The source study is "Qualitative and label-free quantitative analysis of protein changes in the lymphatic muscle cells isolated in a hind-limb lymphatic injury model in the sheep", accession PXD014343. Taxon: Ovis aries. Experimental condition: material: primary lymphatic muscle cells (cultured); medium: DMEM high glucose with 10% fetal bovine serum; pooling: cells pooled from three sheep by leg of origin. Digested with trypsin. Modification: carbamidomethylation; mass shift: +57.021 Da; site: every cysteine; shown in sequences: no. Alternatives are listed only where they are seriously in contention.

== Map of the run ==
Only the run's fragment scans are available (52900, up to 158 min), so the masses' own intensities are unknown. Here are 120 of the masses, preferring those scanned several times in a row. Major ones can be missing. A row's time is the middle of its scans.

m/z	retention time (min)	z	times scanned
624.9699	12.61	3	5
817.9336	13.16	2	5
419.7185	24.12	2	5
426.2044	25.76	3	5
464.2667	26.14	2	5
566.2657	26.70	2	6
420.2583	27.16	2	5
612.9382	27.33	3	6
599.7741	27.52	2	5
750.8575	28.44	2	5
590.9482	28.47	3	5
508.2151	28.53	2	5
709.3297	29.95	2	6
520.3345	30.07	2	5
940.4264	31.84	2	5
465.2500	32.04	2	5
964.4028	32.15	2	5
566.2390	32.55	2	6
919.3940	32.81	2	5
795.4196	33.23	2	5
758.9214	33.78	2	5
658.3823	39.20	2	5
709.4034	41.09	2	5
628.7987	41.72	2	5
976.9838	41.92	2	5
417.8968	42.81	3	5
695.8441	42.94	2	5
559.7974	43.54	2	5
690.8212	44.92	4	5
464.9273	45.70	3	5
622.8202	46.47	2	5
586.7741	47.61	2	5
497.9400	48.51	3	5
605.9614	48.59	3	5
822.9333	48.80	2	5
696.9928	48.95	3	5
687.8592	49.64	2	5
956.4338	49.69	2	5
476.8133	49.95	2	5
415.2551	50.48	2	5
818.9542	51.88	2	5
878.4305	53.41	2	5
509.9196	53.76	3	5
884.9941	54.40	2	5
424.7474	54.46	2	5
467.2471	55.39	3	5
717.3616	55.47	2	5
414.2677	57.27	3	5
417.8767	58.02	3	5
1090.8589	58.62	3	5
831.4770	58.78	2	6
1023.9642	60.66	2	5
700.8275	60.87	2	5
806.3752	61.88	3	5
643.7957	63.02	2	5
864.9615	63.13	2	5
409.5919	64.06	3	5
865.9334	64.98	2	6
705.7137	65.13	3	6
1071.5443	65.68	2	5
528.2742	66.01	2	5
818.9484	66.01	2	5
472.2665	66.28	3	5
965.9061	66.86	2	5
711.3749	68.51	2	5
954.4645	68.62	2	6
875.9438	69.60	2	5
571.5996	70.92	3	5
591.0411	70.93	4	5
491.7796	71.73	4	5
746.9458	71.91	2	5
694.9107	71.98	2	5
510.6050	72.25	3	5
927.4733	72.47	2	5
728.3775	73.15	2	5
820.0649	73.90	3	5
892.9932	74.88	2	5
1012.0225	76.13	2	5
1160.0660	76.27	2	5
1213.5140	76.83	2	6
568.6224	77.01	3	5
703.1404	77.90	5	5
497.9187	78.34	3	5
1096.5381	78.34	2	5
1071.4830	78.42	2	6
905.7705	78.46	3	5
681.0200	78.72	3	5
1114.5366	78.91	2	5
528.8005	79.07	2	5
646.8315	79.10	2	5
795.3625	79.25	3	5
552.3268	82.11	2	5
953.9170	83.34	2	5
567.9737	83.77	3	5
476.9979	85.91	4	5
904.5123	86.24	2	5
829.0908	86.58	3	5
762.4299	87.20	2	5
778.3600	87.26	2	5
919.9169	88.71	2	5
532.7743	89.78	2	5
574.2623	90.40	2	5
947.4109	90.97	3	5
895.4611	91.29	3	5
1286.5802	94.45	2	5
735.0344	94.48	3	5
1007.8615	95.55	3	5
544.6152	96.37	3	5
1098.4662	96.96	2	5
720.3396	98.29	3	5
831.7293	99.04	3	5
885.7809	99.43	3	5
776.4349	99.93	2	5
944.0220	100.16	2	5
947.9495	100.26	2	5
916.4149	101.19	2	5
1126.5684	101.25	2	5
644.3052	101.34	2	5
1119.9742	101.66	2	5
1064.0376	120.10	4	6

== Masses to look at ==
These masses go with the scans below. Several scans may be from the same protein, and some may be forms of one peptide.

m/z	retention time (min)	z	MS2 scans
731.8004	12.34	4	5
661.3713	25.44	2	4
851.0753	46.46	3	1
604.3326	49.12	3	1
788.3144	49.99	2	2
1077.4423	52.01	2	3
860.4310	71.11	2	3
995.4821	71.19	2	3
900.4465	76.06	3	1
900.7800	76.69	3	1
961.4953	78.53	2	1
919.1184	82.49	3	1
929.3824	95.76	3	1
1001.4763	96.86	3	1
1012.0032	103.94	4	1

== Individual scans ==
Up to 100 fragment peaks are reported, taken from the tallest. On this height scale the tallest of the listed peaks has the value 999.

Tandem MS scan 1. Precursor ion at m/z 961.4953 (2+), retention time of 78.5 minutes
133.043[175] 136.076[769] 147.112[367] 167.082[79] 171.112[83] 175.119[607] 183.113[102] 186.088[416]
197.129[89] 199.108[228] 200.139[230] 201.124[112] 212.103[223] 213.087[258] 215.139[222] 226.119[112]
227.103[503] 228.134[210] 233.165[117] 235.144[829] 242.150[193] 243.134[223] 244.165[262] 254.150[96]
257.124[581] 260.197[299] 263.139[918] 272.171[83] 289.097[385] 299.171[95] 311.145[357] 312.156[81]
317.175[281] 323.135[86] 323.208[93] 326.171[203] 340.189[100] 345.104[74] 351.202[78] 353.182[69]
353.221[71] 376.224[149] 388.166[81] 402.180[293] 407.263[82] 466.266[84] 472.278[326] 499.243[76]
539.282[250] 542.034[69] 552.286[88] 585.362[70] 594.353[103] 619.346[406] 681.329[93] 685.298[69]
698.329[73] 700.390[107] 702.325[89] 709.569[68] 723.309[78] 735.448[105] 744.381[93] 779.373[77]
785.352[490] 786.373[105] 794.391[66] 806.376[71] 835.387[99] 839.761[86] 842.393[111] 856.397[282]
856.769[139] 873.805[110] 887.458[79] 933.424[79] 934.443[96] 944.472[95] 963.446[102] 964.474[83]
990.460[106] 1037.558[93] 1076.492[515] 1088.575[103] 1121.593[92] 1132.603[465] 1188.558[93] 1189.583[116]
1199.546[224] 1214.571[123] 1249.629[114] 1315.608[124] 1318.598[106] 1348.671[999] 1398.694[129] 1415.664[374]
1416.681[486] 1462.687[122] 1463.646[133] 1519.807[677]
Ranking:
- CQLFIQPAGILENQYK [0.75]
Annotation:
m/z 133.04: a1
m/z 136.08: imm Y
m/z 147.11: y1
m/z 289.10: b2
m/z 402.18: b3
m/z 552.29: y4
m/z 681.33: y5
m/z 794.39: y6
m/z 887.46: b7
m/z 1132.60: y10

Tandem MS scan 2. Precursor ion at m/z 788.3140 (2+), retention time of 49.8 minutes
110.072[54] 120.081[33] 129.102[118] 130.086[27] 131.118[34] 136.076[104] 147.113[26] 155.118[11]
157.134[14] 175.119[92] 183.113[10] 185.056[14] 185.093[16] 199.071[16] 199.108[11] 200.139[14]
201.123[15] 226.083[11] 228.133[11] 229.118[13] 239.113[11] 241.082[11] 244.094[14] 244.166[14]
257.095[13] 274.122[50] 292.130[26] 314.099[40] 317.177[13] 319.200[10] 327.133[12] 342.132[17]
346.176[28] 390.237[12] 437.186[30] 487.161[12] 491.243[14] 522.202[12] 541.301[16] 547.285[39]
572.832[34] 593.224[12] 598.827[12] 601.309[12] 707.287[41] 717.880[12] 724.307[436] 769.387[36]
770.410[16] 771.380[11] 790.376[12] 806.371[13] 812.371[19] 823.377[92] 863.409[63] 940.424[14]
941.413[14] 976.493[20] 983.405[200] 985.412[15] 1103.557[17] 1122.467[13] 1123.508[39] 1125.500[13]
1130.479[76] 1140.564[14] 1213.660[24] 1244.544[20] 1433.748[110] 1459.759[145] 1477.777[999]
Ranking:
- DSENFCVPCYER [0.99]
Annotation:
m/z 120.08: imm F
m/z 136.08: imm Y
m/z 175.12: y1
m/z 185.06: b2-18
m/z 314.10: b3-18
m/z 593.22: b5
m/z 707.29: y5-17
m/z 724.31: y5
m/z 823.38: y6
m/z 983.41: y7
m/z 1130.48: y8
m/z 1244.54: y9
Probable co-eluting peptide: LCYYIGATEDAATK (2+, m/z 788.38): y1 147.11, b2 274.12, y3 319.20, y4 390.24, b3 437.19, y9 863.41, y10 976.49

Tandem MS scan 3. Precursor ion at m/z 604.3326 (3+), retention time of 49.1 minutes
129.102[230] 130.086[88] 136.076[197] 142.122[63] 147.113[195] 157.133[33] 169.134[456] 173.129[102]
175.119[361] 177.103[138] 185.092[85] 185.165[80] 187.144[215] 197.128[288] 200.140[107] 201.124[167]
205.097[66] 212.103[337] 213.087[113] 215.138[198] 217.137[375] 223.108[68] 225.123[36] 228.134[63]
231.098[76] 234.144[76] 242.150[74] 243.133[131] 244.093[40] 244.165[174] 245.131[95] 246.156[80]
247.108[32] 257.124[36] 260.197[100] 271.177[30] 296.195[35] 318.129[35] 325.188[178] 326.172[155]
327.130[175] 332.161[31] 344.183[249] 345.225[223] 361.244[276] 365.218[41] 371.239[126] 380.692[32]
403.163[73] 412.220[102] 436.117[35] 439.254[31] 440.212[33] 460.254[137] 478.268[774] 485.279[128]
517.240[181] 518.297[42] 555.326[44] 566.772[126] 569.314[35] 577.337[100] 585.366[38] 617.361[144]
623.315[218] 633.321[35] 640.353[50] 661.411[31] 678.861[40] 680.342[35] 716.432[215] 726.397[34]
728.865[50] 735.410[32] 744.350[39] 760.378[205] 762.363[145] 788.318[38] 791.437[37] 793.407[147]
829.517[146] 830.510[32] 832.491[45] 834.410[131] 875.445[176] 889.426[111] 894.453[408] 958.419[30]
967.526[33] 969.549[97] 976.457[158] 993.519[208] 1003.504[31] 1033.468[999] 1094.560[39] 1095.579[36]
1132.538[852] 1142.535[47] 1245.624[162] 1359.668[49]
Ranking:
- KPLLVQVYGAYGM[+15.9949]DLK [0.85]
Annotation:
m/z 129.10: y1-18
m/z 130.09: y1-17
m/z 136.08: imm Y
m/z 147.11: y1
m/z 260.20: y2
m/z 517.24: y9^2+
m/z 566.77: y10^2+
m/z 680.34: y12^2+
m/z 1033.47: y9
m/z 1132.54: y10
m/z 1359.67: y12
Probable co-eluting peptide: ITVTSEVPFSK (2+, m/z 604.33): b2 215.14, y2 234.14, y4 478.27, y5 577.34, y7 793.41, y8 894.45

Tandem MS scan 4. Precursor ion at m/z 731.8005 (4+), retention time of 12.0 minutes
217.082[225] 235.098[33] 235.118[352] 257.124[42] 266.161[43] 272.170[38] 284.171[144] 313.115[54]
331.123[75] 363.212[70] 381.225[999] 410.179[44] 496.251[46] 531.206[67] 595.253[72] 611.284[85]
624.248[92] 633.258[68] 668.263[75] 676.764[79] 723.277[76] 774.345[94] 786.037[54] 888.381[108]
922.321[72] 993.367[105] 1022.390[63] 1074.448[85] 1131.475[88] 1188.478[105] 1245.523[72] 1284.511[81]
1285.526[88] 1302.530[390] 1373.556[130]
Ranking:
- TDNAGDQHGGGGGGGGGAGAAGGGGGENYDDPHK [0.90]
Annotation:
m/z 217.08: b2
m/z 235.12: internal PH
m/z 257.12: internal GAGA
m/z 266.16: y2-18
m/z 284.17: y2
m/z 313.12: b3-18
m/z 331.12: b3
m/z 363.21: y3-18
m/z 381.23: y3
m/z 496.25: y4
m/z 611.28: y5
m/z 668.26: b17-17^2+
m/z 676.76: b17^2+
m/z 774.35: y6
m/z 888.38: y7
m/z 993.37: b11-17
m/z 1074.45: y9
m/z 1131.48: y10
m/z 1188.48: y11
m/z 1245.52: y12
m/z 1284.51: y13-18
m/z 1285.53: y13-17
m/z 1302.53: y13
m/z 1373.56: y14

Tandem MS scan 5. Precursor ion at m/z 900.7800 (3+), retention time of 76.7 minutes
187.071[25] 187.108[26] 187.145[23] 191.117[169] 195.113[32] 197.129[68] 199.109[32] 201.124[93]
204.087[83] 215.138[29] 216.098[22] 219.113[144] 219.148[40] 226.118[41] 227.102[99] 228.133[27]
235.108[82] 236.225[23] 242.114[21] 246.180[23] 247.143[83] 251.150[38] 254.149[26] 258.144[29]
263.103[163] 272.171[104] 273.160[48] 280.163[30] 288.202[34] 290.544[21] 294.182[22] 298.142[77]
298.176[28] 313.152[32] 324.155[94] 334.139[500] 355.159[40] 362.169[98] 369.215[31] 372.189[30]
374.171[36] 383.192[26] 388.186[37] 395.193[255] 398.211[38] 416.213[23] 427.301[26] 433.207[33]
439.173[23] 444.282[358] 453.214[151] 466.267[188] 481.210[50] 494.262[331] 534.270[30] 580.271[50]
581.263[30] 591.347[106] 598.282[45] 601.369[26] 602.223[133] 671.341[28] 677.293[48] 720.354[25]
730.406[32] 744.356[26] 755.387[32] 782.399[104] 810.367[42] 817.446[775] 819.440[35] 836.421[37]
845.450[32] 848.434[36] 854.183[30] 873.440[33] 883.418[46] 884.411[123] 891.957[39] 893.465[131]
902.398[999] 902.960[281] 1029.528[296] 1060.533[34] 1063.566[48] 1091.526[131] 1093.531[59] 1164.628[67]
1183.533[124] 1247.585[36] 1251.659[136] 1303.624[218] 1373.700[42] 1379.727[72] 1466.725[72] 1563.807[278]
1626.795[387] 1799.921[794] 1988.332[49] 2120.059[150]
Ranking:
- AFDFVPPEAVPEQKDPDPEFPTVK via the M+1 peak [0.90]
Annotation:
m/z 191.12: a2
m/z 219.11: b2
m/z 246.18: y2
m/z 280.16: internal PTV-18
m/z 294.18: internal VPP
m/z 298.14: internal PEA
m/z 298.18: internal PTV
m/z 324.16: internal PPE
m/z 334.14: b3
m/z 355.16: internal PEQ
m/z 362.17: internal DFV
m/z 372.19: internal QKD
m/z 374.17: internal PEF
m/z 395.19: internal PPEA
m/z 444.28: y4
m/z 453.21: a4
m/z 481.21: b4
m/z 494.26: internal PPEAV
m/z 580.27: b5
m/z 591.35: y5
m/z 598.28: internal PEQKD
m/z 671.34: internal PEFPTV
m/z 817.45: y7
m/z 1029.53: y9
m/z 1060.53: y19^2+
m/z 1626.80: y14
m/z 2120.06: y19

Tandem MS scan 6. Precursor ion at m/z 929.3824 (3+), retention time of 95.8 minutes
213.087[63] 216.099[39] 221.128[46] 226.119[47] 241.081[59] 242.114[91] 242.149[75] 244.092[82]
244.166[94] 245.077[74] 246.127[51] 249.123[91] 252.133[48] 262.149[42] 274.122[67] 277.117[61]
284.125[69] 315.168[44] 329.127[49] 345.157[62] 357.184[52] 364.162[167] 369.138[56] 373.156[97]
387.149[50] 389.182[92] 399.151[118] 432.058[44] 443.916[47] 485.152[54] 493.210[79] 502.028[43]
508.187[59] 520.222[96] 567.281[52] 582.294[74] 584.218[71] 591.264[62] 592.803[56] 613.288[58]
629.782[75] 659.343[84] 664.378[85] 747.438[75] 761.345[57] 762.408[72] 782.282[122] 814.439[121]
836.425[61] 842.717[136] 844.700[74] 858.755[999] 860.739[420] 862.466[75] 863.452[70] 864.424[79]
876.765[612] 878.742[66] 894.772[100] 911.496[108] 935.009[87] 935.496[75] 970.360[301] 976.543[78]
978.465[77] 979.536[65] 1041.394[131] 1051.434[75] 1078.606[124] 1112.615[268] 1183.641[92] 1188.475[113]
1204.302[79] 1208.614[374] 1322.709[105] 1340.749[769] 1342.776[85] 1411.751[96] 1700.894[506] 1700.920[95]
Ranking:
- EEQPYCVACFEALFASTCEECGK via the M+1 peak [0.90]
Annotation:
m/z 241.08: b2-18
m/z 364.16: y3
m/z 369.14: b3-18
m/z 387.15: b3
m/z 493.21: y4
m/z 782.28: y6
m/z 970.36: y8
m/z 1041.39: y9
m/z 1188.48: y10

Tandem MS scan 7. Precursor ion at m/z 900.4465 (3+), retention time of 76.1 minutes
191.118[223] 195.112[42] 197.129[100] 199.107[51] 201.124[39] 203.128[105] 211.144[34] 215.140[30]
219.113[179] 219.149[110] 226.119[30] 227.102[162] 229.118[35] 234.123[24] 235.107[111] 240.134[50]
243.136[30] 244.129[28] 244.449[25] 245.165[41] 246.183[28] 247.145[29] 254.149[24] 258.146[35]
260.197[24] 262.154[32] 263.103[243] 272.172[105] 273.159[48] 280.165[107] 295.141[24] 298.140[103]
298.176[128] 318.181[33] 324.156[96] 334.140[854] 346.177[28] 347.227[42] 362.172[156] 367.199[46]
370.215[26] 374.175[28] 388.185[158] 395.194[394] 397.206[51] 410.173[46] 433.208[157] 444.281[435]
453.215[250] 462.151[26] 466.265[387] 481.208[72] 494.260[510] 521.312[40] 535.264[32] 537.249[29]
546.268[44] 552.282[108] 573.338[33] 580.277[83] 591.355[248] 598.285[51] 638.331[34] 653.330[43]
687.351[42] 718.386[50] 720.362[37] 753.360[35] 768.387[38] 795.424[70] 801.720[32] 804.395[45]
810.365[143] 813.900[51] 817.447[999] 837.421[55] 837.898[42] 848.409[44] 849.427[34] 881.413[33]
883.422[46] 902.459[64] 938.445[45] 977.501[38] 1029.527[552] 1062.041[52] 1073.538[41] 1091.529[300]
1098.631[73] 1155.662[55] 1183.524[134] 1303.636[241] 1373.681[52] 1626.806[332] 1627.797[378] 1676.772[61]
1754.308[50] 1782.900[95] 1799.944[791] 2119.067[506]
Ranking:
- AFDFVPPEAVPEQKDPDPEFPTVK [0.90]
Annotation:
m/z 191.12: a2
m/z 219.11: b2
m/z 246.18: y2
m/z 280.17: internal PTV-18
m/z 298.14: internal PEA
m/z 298.18: internal PTV
m/z 324.16: internal PPE
m/z 334.14: b3
m/z 346.18: internal FPT
m/z 347.23: y3
m/z 362.17: internal DFV
m/z 374.18: internal PEF
m/z 395.19: internal PPEA
m/z 397.21: internal PEAV
m/z 410.17: internal FDF
m/z 444.28: y4
m/z 453.22: a4
m/z 481.21: b4
m/z 494.26: internal PPEAV
m/z 552.28: a5
m/z 573.34: y5-18
m/z 580.28: b5
m/z 591.36: y5
m/z 598.29: internal PEQKD
m/z 813.90: y14^2+
m/z 817.45: y7
m/z 1029.53: y9
m/z 1073.54: b10
m/z 1626.81: y14
m/z 1627.80: y14 isotope

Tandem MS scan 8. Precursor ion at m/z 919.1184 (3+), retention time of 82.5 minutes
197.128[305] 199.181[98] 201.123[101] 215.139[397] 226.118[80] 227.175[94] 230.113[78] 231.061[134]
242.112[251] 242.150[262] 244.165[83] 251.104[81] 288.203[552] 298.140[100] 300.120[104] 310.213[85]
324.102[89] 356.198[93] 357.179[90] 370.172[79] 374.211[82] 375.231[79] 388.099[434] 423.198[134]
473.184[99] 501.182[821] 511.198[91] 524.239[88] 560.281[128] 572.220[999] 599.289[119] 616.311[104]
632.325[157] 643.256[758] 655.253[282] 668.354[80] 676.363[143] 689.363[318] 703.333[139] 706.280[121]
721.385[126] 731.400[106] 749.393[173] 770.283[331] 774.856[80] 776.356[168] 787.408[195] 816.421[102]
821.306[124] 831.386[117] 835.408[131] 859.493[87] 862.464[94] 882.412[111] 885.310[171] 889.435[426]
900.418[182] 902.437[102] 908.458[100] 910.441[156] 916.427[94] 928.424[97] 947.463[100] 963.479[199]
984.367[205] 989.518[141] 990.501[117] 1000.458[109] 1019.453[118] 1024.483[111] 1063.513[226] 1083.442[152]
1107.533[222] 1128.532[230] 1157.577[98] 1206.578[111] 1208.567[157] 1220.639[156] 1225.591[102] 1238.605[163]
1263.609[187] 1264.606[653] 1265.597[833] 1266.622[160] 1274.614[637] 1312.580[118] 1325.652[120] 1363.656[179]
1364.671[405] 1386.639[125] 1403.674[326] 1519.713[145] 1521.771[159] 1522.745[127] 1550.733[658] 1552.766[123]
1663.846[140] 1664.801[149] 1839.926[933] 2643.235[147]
Ranking: unidentified

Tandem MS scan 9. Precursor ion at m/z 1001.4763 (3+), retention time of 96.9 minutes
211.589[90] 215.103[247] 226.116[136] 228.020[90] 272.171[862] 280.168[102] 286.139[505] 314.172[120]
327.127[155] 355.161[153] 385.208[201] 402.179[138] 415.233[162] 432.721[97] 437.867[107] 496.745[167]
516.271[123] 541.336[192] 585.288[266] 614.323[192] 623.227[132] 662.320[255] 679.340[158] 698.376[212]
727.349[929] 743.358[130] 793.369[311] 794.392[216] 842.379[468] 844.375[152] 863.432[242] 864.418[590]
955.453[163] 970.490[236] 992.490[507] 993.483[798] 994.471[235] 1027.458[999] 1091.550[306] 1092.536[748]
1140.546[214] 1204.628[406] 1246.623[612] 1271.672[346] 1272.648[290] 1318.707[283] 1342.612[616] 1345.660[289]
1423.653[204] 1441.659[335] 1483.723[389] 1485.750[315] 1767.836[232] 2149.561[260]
Ranking:
- DVAVAELSQQGCTVTVSDLYAMNFEPR via the M+2 peak [0.95]
Annotation:
m/z 215.10: b2
m/z 272.17: y2
m/z 286.14: b3
m/z 314.17: internal AEL
m/z 385.21: b4
m/z 585.29: b6
m/z 662.32: y5
m/z 698.38: b7
m/z 793.37: y6
m/z 864.42: y7
m/z 1027.46: y8
m/z 1140.55: y9
m/z 1342.61: y11
m/z 1423.65: y12-18
m/z 1441.66: y12

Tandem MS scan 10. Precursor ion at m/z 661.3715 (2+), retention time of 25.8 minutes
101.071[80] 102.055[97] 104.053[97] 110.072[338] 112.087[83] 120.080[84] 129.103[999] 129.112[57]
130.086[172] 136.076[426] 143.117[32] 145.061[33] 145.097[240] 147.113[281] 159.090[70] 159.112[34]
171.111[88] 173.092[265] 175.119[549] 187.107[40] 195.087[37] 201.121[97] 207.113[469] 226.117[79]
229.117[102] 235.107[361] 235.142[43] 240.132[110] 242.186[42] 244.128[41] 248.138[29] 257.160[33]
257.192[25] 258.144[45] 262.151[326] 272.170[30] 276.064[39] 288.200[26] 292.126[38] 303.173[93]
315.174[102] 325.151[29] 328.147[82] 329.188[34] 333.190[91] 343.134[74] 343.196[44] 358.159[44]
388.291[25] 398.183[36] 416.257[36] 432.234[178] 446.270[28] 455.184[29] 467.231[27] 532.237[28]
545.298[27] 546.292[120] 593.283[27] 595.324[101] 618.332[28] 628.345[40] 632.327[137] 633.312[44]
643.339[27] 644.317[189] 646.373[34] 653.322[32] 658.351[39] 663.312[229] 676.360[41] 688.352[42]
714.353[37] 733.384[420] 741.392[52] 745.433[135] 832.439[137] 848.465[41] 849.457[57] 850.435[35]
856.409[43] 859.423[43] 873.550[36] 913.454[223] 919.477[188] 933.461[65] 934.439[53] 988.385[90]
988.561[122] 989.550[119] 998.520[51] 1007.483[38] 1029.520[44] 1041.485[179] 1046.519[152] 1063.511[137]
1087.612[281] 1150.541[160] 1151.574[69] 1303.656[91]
Ranking:
- AYVDKVEELKK [0.99]
Annotation:
m/z 102.06: imm E
m/z 129.10: y1-18
m/z 130.09: y1-17
m/z 136.08: imm Y
m/z 147.11: y1
m/z 207.11: a2
m/z 235.11: b2
m/z 315.17: y5-17^2+
m/z 343.20: internal VDK
m/z 358.16: internal VEE
m/z 388.29: y3
m/z 646.37: y5
m/z 658.35: b6-18
m/z 676.36: b6
m/z 745.43: y6
m/z 873.55: y7
m/z 934.44: b8
m/z 988.56: y8
m/z 1029.52: b9-18
m/z 1087.61: y9

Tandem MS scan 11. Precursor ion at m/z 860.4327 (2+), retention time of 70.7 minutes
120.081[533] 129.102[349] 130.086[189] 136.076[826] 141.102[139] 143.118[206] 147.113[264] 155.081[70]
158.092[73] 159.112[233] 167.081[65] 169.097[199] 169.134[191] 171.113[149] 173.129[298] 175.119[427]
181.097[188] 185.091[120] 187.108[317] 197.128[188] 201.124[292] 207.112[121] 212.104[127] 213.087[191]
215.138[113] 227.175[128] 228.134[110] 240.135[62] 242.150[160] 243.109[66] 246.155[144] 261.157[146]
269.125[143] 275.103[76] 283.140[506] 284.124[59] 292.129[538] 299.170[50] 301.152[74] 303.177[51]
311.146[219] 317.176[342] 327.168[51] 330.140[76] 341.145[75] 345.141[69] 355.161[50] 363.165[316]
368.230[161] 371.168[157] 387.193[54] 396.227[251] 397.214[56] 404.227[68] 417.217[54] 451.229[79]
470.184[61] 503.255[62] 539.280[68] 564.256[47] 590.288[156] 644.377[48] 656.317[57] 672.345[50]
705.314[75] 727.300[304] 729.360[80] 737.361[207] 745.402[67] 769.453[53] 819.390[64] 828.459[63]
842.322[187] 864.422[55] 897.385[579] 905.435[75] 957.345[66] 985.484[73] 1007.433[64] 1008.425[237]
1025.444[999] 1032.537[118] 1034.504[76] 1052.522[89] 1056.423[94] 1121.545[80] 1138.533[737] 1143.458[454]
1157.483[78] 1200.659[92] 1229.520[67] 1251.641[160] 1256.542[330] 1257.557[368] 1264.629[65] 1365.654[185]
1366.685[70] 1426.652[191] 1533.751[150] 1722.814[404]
Ranking:
- SVPANLLQCFGEQTR [0.90]
Annotation:
m/z 120.08: imm F
m/z 158.09: y1-17
m/z 159.11: a2
m/z 169.10: b2-18
m/z 175.12: y1
m/z 187.11: b2
m/z 283.14: internal PAN
m/z 299.17: internal ANL
m/z 387.19: y3-17
m/z 396.23: internal PANL
m/z 404.23: y3
m/z 451.23: b5-18
m/z 590.29: y5
m/z 737.36: y6
m/z 897.39: y7
m/z 1007.43: y8-18
m/z 1008.43: y8-17
m/z 1025.44: y8
m/z 1138.53: y9
m/z 1365.65: y11
m/z 1533.75: y13
Probable co-eluting peptide: YQAVLSVDDCFGMGR (2+, m/z 859.38): b2 292.13, b3 363.17, y6 727.30, y9 1056.42, y10 1143.46, y11 1256.54, y13 1426.65

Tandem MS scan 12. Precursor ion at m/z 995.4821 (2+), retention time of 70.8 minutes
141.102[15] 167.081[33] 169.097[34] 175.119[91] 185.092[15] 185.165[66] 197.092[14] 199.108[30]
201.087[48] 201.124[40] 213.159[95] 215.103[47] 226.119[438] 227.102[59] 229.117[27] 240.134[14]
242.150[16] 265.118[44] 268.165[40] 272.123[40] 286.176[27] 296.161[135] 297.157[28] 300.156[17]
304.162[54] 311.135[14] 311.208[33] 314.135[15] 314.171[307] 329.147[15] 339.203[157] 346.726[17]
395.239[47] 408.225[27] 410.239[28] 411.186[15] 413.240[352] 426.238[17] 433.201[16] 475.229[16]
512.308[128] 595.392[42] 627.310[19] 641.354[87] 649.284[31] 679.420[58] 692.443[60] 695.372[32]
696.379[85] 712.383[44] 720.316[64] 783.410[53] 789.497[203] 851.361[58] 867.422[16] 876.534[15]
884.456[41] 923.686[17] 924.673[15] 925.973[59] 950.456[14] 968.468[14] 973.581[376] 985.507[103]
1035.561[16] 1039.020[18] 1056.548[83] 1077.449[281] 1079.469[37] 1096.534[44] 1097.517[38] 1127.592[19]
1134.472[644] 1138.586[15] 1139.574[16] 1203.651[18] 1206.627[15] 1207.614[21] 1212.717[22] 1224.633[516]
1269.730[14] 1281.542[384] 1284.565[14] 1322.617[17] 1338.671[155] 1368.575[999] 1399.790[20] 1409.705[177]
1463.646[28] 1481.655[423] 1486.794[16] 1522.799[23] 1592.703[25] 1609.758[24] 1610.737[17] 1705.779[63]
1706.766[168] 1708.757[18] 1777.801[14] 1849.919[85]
Ranking:
- VLAPQISFGPEMASEEER [0.99]
Annotation:
m/z 175.12: y1
m/z 185.17: a2
m/z 213.16: b2
m/z 297.16: internal APQ
m/z 304.16: y2
m/z 339.20: internal PQI
m/z 410.24: internal LAPQ
m/z 426.24: internal PQIS
m/z 433.20: y3
m/z 649.28: y5
m/z 720.32: y6
m/z 851.36: y7
m/z 1077.45: y9
m/z 1134.47: y10
m/z 1281.54: y11
m/z 1368.58: y12
m/z 1463.65: y13-18
m/z 1481.66: y13
m/z 1592.70: y14-17
m/z 1706.77: y15
m/z 1777.80: y16

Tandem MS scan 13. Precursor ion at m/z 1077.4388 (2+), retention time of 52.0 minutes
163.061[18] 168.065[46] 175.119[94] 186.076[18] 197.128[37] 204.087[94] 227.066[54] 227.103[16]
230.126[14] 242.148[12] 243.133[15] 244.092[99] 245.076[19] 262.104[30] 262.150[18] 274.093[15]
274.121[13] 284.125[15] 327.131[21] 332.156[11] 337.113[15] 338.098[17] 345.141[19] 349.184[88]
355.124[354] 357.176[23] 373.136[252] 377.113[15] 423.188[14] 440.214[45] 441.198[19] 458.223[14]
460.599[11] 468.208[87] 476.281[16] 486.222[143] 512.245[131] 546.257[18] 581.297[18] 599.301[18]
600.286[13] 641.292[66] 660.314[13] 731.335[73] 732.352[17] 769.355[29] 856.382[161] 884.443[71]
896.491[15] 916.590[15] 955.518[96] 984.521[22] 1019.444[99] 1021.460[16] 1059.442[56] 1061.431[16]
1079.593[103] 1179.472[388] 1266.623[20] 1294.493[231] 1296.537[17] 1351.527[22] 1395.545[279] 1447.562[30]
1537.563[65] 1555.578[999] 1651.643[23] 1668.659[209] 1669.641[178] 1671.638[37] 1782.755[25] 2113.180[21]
Ranking:
- EDQLLCTDCYSQEYSSR [0.99]
Annotation:
m/z 175.12: y1
m/z 227.07: b2-18
m/z 242.15: internal QL
m/z 244.09: internal DQ
m/z 245.08: b2
m/z 262.15: y2
m/z 274.12: internal LC
m/z 332.16: y3-17
m/z 345.14: a3
m/z 349.18: y3
m/z 355.12: b3-18
m/z 357.18: internal DQL
m/z 373.14: b3
m/z 377.11: internal CTD
m/z 458.22: a4
m/z 468.21: b4-18
m/z 486.22: b4
m/z 512.25: y4
m/z 581.30: b5-18
m/z 599.30: b5
m/z 641.29: y5
m/z 769.36: y6
m/z 856.38: y7
m/z 1019.44: y8
m/z 1179.47: y9
m/z 1294.49: y10
m/z 1395.55: y11
m/z 1537.56: y12-18
m/z 1555.58: y12
m/z 1651.64: y13-17
m/z 1668.66: y13

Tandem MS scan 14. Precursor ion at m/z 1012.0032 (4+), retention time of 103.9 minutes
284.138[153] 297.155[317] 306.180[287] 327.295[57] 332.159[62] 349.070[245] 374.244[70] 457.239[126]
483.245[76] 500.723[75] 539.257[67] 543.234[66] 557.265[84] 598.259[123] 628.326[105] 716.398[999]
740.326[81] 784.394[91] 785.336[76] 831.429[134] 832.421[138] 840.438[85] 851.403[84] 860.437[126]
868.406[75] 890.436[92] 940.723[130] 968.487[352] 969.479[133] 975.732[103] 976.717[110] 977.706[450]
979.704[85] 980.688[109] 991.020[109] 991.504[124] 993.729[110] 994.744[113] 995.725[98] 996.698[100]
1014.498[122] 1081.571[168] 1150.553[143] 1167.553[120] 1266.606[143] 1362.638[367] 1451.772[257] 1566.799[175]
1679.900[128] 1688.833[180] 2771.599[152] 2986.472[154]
Ranking:
- GISQAIEENLEPWPQAWDDSVLN[+0.9840]GSLLLHDPSASINK [0.90]
Annotation:
m/z 297.16: internal PQA
m/z 374.24: y3
m/z 457.24: b5
m/z 716.40: y7
m/z 831.43: y8
m/z 840.44: y16^2+
m/z 968.49: y9
m/z 969.48: y35^4+
m/z 991.02: y19^2+
m/z 1081.57: y10
m/z 1167.55: b11-17
m/z 1451.77: y14
m/z 1566.80: y15
m/z 1679.90: y16

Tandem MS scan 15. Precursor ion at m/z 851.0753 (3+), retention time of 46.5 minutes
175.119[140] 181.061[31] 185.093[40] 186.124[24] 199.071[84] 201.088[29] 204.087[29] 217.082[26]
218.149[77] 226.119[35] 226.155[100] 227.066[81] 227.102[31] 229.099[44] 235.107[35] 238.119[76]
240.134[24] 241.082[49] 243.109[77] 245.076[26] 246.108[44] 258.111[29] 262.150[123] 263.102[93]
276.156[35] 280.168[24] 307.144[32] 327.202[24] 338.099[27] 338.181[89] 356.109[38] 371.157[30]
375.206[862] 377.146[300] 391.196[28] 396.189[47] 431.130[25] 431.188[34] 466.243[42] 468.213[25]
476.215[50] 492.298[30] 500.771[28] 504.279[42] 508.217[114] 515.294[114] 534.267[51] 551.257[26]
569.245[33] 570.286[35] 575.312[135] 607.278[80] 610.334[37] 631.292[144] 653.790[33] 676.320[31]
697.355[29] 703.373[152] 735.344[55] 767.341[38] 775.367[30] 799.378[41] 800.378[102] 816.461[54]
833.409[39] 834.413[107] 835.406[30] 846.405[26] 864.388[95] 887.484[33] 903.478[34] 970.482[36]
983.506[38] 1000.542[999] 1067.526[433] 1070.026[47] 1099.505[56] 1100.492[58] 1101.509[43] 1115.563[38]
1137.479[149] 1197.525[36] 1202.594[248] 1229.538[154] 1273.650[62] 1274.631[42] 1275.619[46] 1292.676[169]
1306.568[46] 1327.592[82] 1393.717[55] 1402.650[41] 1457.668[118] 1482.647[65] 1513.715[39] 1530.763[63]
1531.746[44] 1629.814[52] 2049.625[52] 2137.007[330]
Ranking:
- TGSPAPSADHVQEASDPSLQALESR via the M+1 peak [0.99]
Annotation:
m/z 175.12: y1
m/z 246.11: b3
m/z 262.15: y2
m/z 371.16: internal PSAD
m/z 391.20: y3
m/z 396.19: b5-18
m/z 500.77: y9^2+
m/z 504.28: y4
m/z 508.22: internal PSADH
m/z 575.31: y5
m/z 703.37: y6
m/z 767.34: b16-17^2+
m/z 816.46: y7
m/z 903.48: y8
m/z 983.51: y9-17
m/z 1000.54: y9
m/z 1115.56: y10
m/z 1202.59: y11
m/z 1273.65: y12
m/z 1513.72: y14-17
m/z 1530.76: y14
m/z 1629.81: y15
m/z 2137.01: y20

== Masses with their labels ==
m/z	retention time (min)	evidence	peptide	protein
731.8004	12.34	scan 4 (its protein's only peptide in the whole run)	TDNAGDQHGGGGGGGGGAGAAGGGGGENYDDPHK	Galectin-4 (A0A836CVS0) (rests on one peptide)
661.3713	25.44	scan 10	AYVDKVEELKK	Acyl-CoA-binding protein (A0A6P3E1H6)
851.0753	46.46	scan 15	TGSPAPSADHVQEASDPSLQALESR via the M+1 peak	AIMP2
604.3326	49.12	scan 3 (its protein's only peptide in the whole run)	KPLLVQVYGAYGM[+15.9949]DLK	Prolyl endopeptidase (A0A836A9A1) (rests on one peptide)
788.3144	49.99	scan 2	DSENFCVPCYER	LIM zinc-binding domain-containing protein (A0A6P3E7F2)
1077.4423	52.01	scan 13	EDQLLCTDCYSQEYSSR	LIM zinc-binding domain-containing protein (A0A6P3E7F2)
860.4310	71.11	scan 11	SVPANLLQCFGEQTR	AIMP2
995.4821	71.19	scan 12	VLAPQISFGPEMASEEER	NQO2
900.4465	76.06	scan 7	AFDFVPPEAVPEQKDPDPEFPTVK	Uncharacterized protein (A0A6P3YJM8)
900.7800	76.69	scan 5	AFDFVPPEAVPEQKDPDPEFPTVK via the M+1 peak	Uncharacterized protein (A0A6P3YJM8)
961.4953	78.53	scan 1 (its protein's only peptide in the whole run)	CQLFIQPAGILENQYK (uncertain)	VPS13C, if the peptide is right (rests on one peptide)
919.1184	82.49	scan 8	unknown	-
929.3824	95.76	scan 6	EEQPYCVACFEALFASTCEECGK via the M+1 peak	LIM zinc-binding domain-containing protein (A0A6P3E7F2)
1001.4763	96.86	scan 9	DVAVAELSQQGCTVTVSDLYAMNFEPR via the M+2 peak	NQO2
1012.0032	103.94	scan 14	GISQAIEENLEPWPQAWDDSVLN[+0.9840]GSLLLHDPSASINK	Uncharacterized protein (A0A6P3YJM8)

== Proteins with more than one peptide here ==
- Scans 2, 6 and 13: 3 peptides of LIM zinc-binding domain-containing protein (JEQ12_014135, A0A6P3E7F2). These scans cover residues 23-45, 84-100 and 145-156 of its 279 residues.
- Scans 5, 7 and 14: 2 peptides of Uncharacterized protein (JEQ12_017346, A0A6P3YJM8). These scans cover residues 202-238 and 280-303 of its 623 residues.
- Scans 9 and 12: 2 peptides of N-ribosyldihydronicotinamide:quinone dehydrogenase 2 (NQO2, A0AC11CX55). These scans cover residues 24-50 and 184-201 of its 231 residues.
- Scans 11 and 15: 2 peptides of Aminoacyl tRNA synthetase complex interacting multifunctional protein 2 (AIMP2, A0AC11CJ38). These scans cover residues 34-58 and 200-214 of its 360 residues.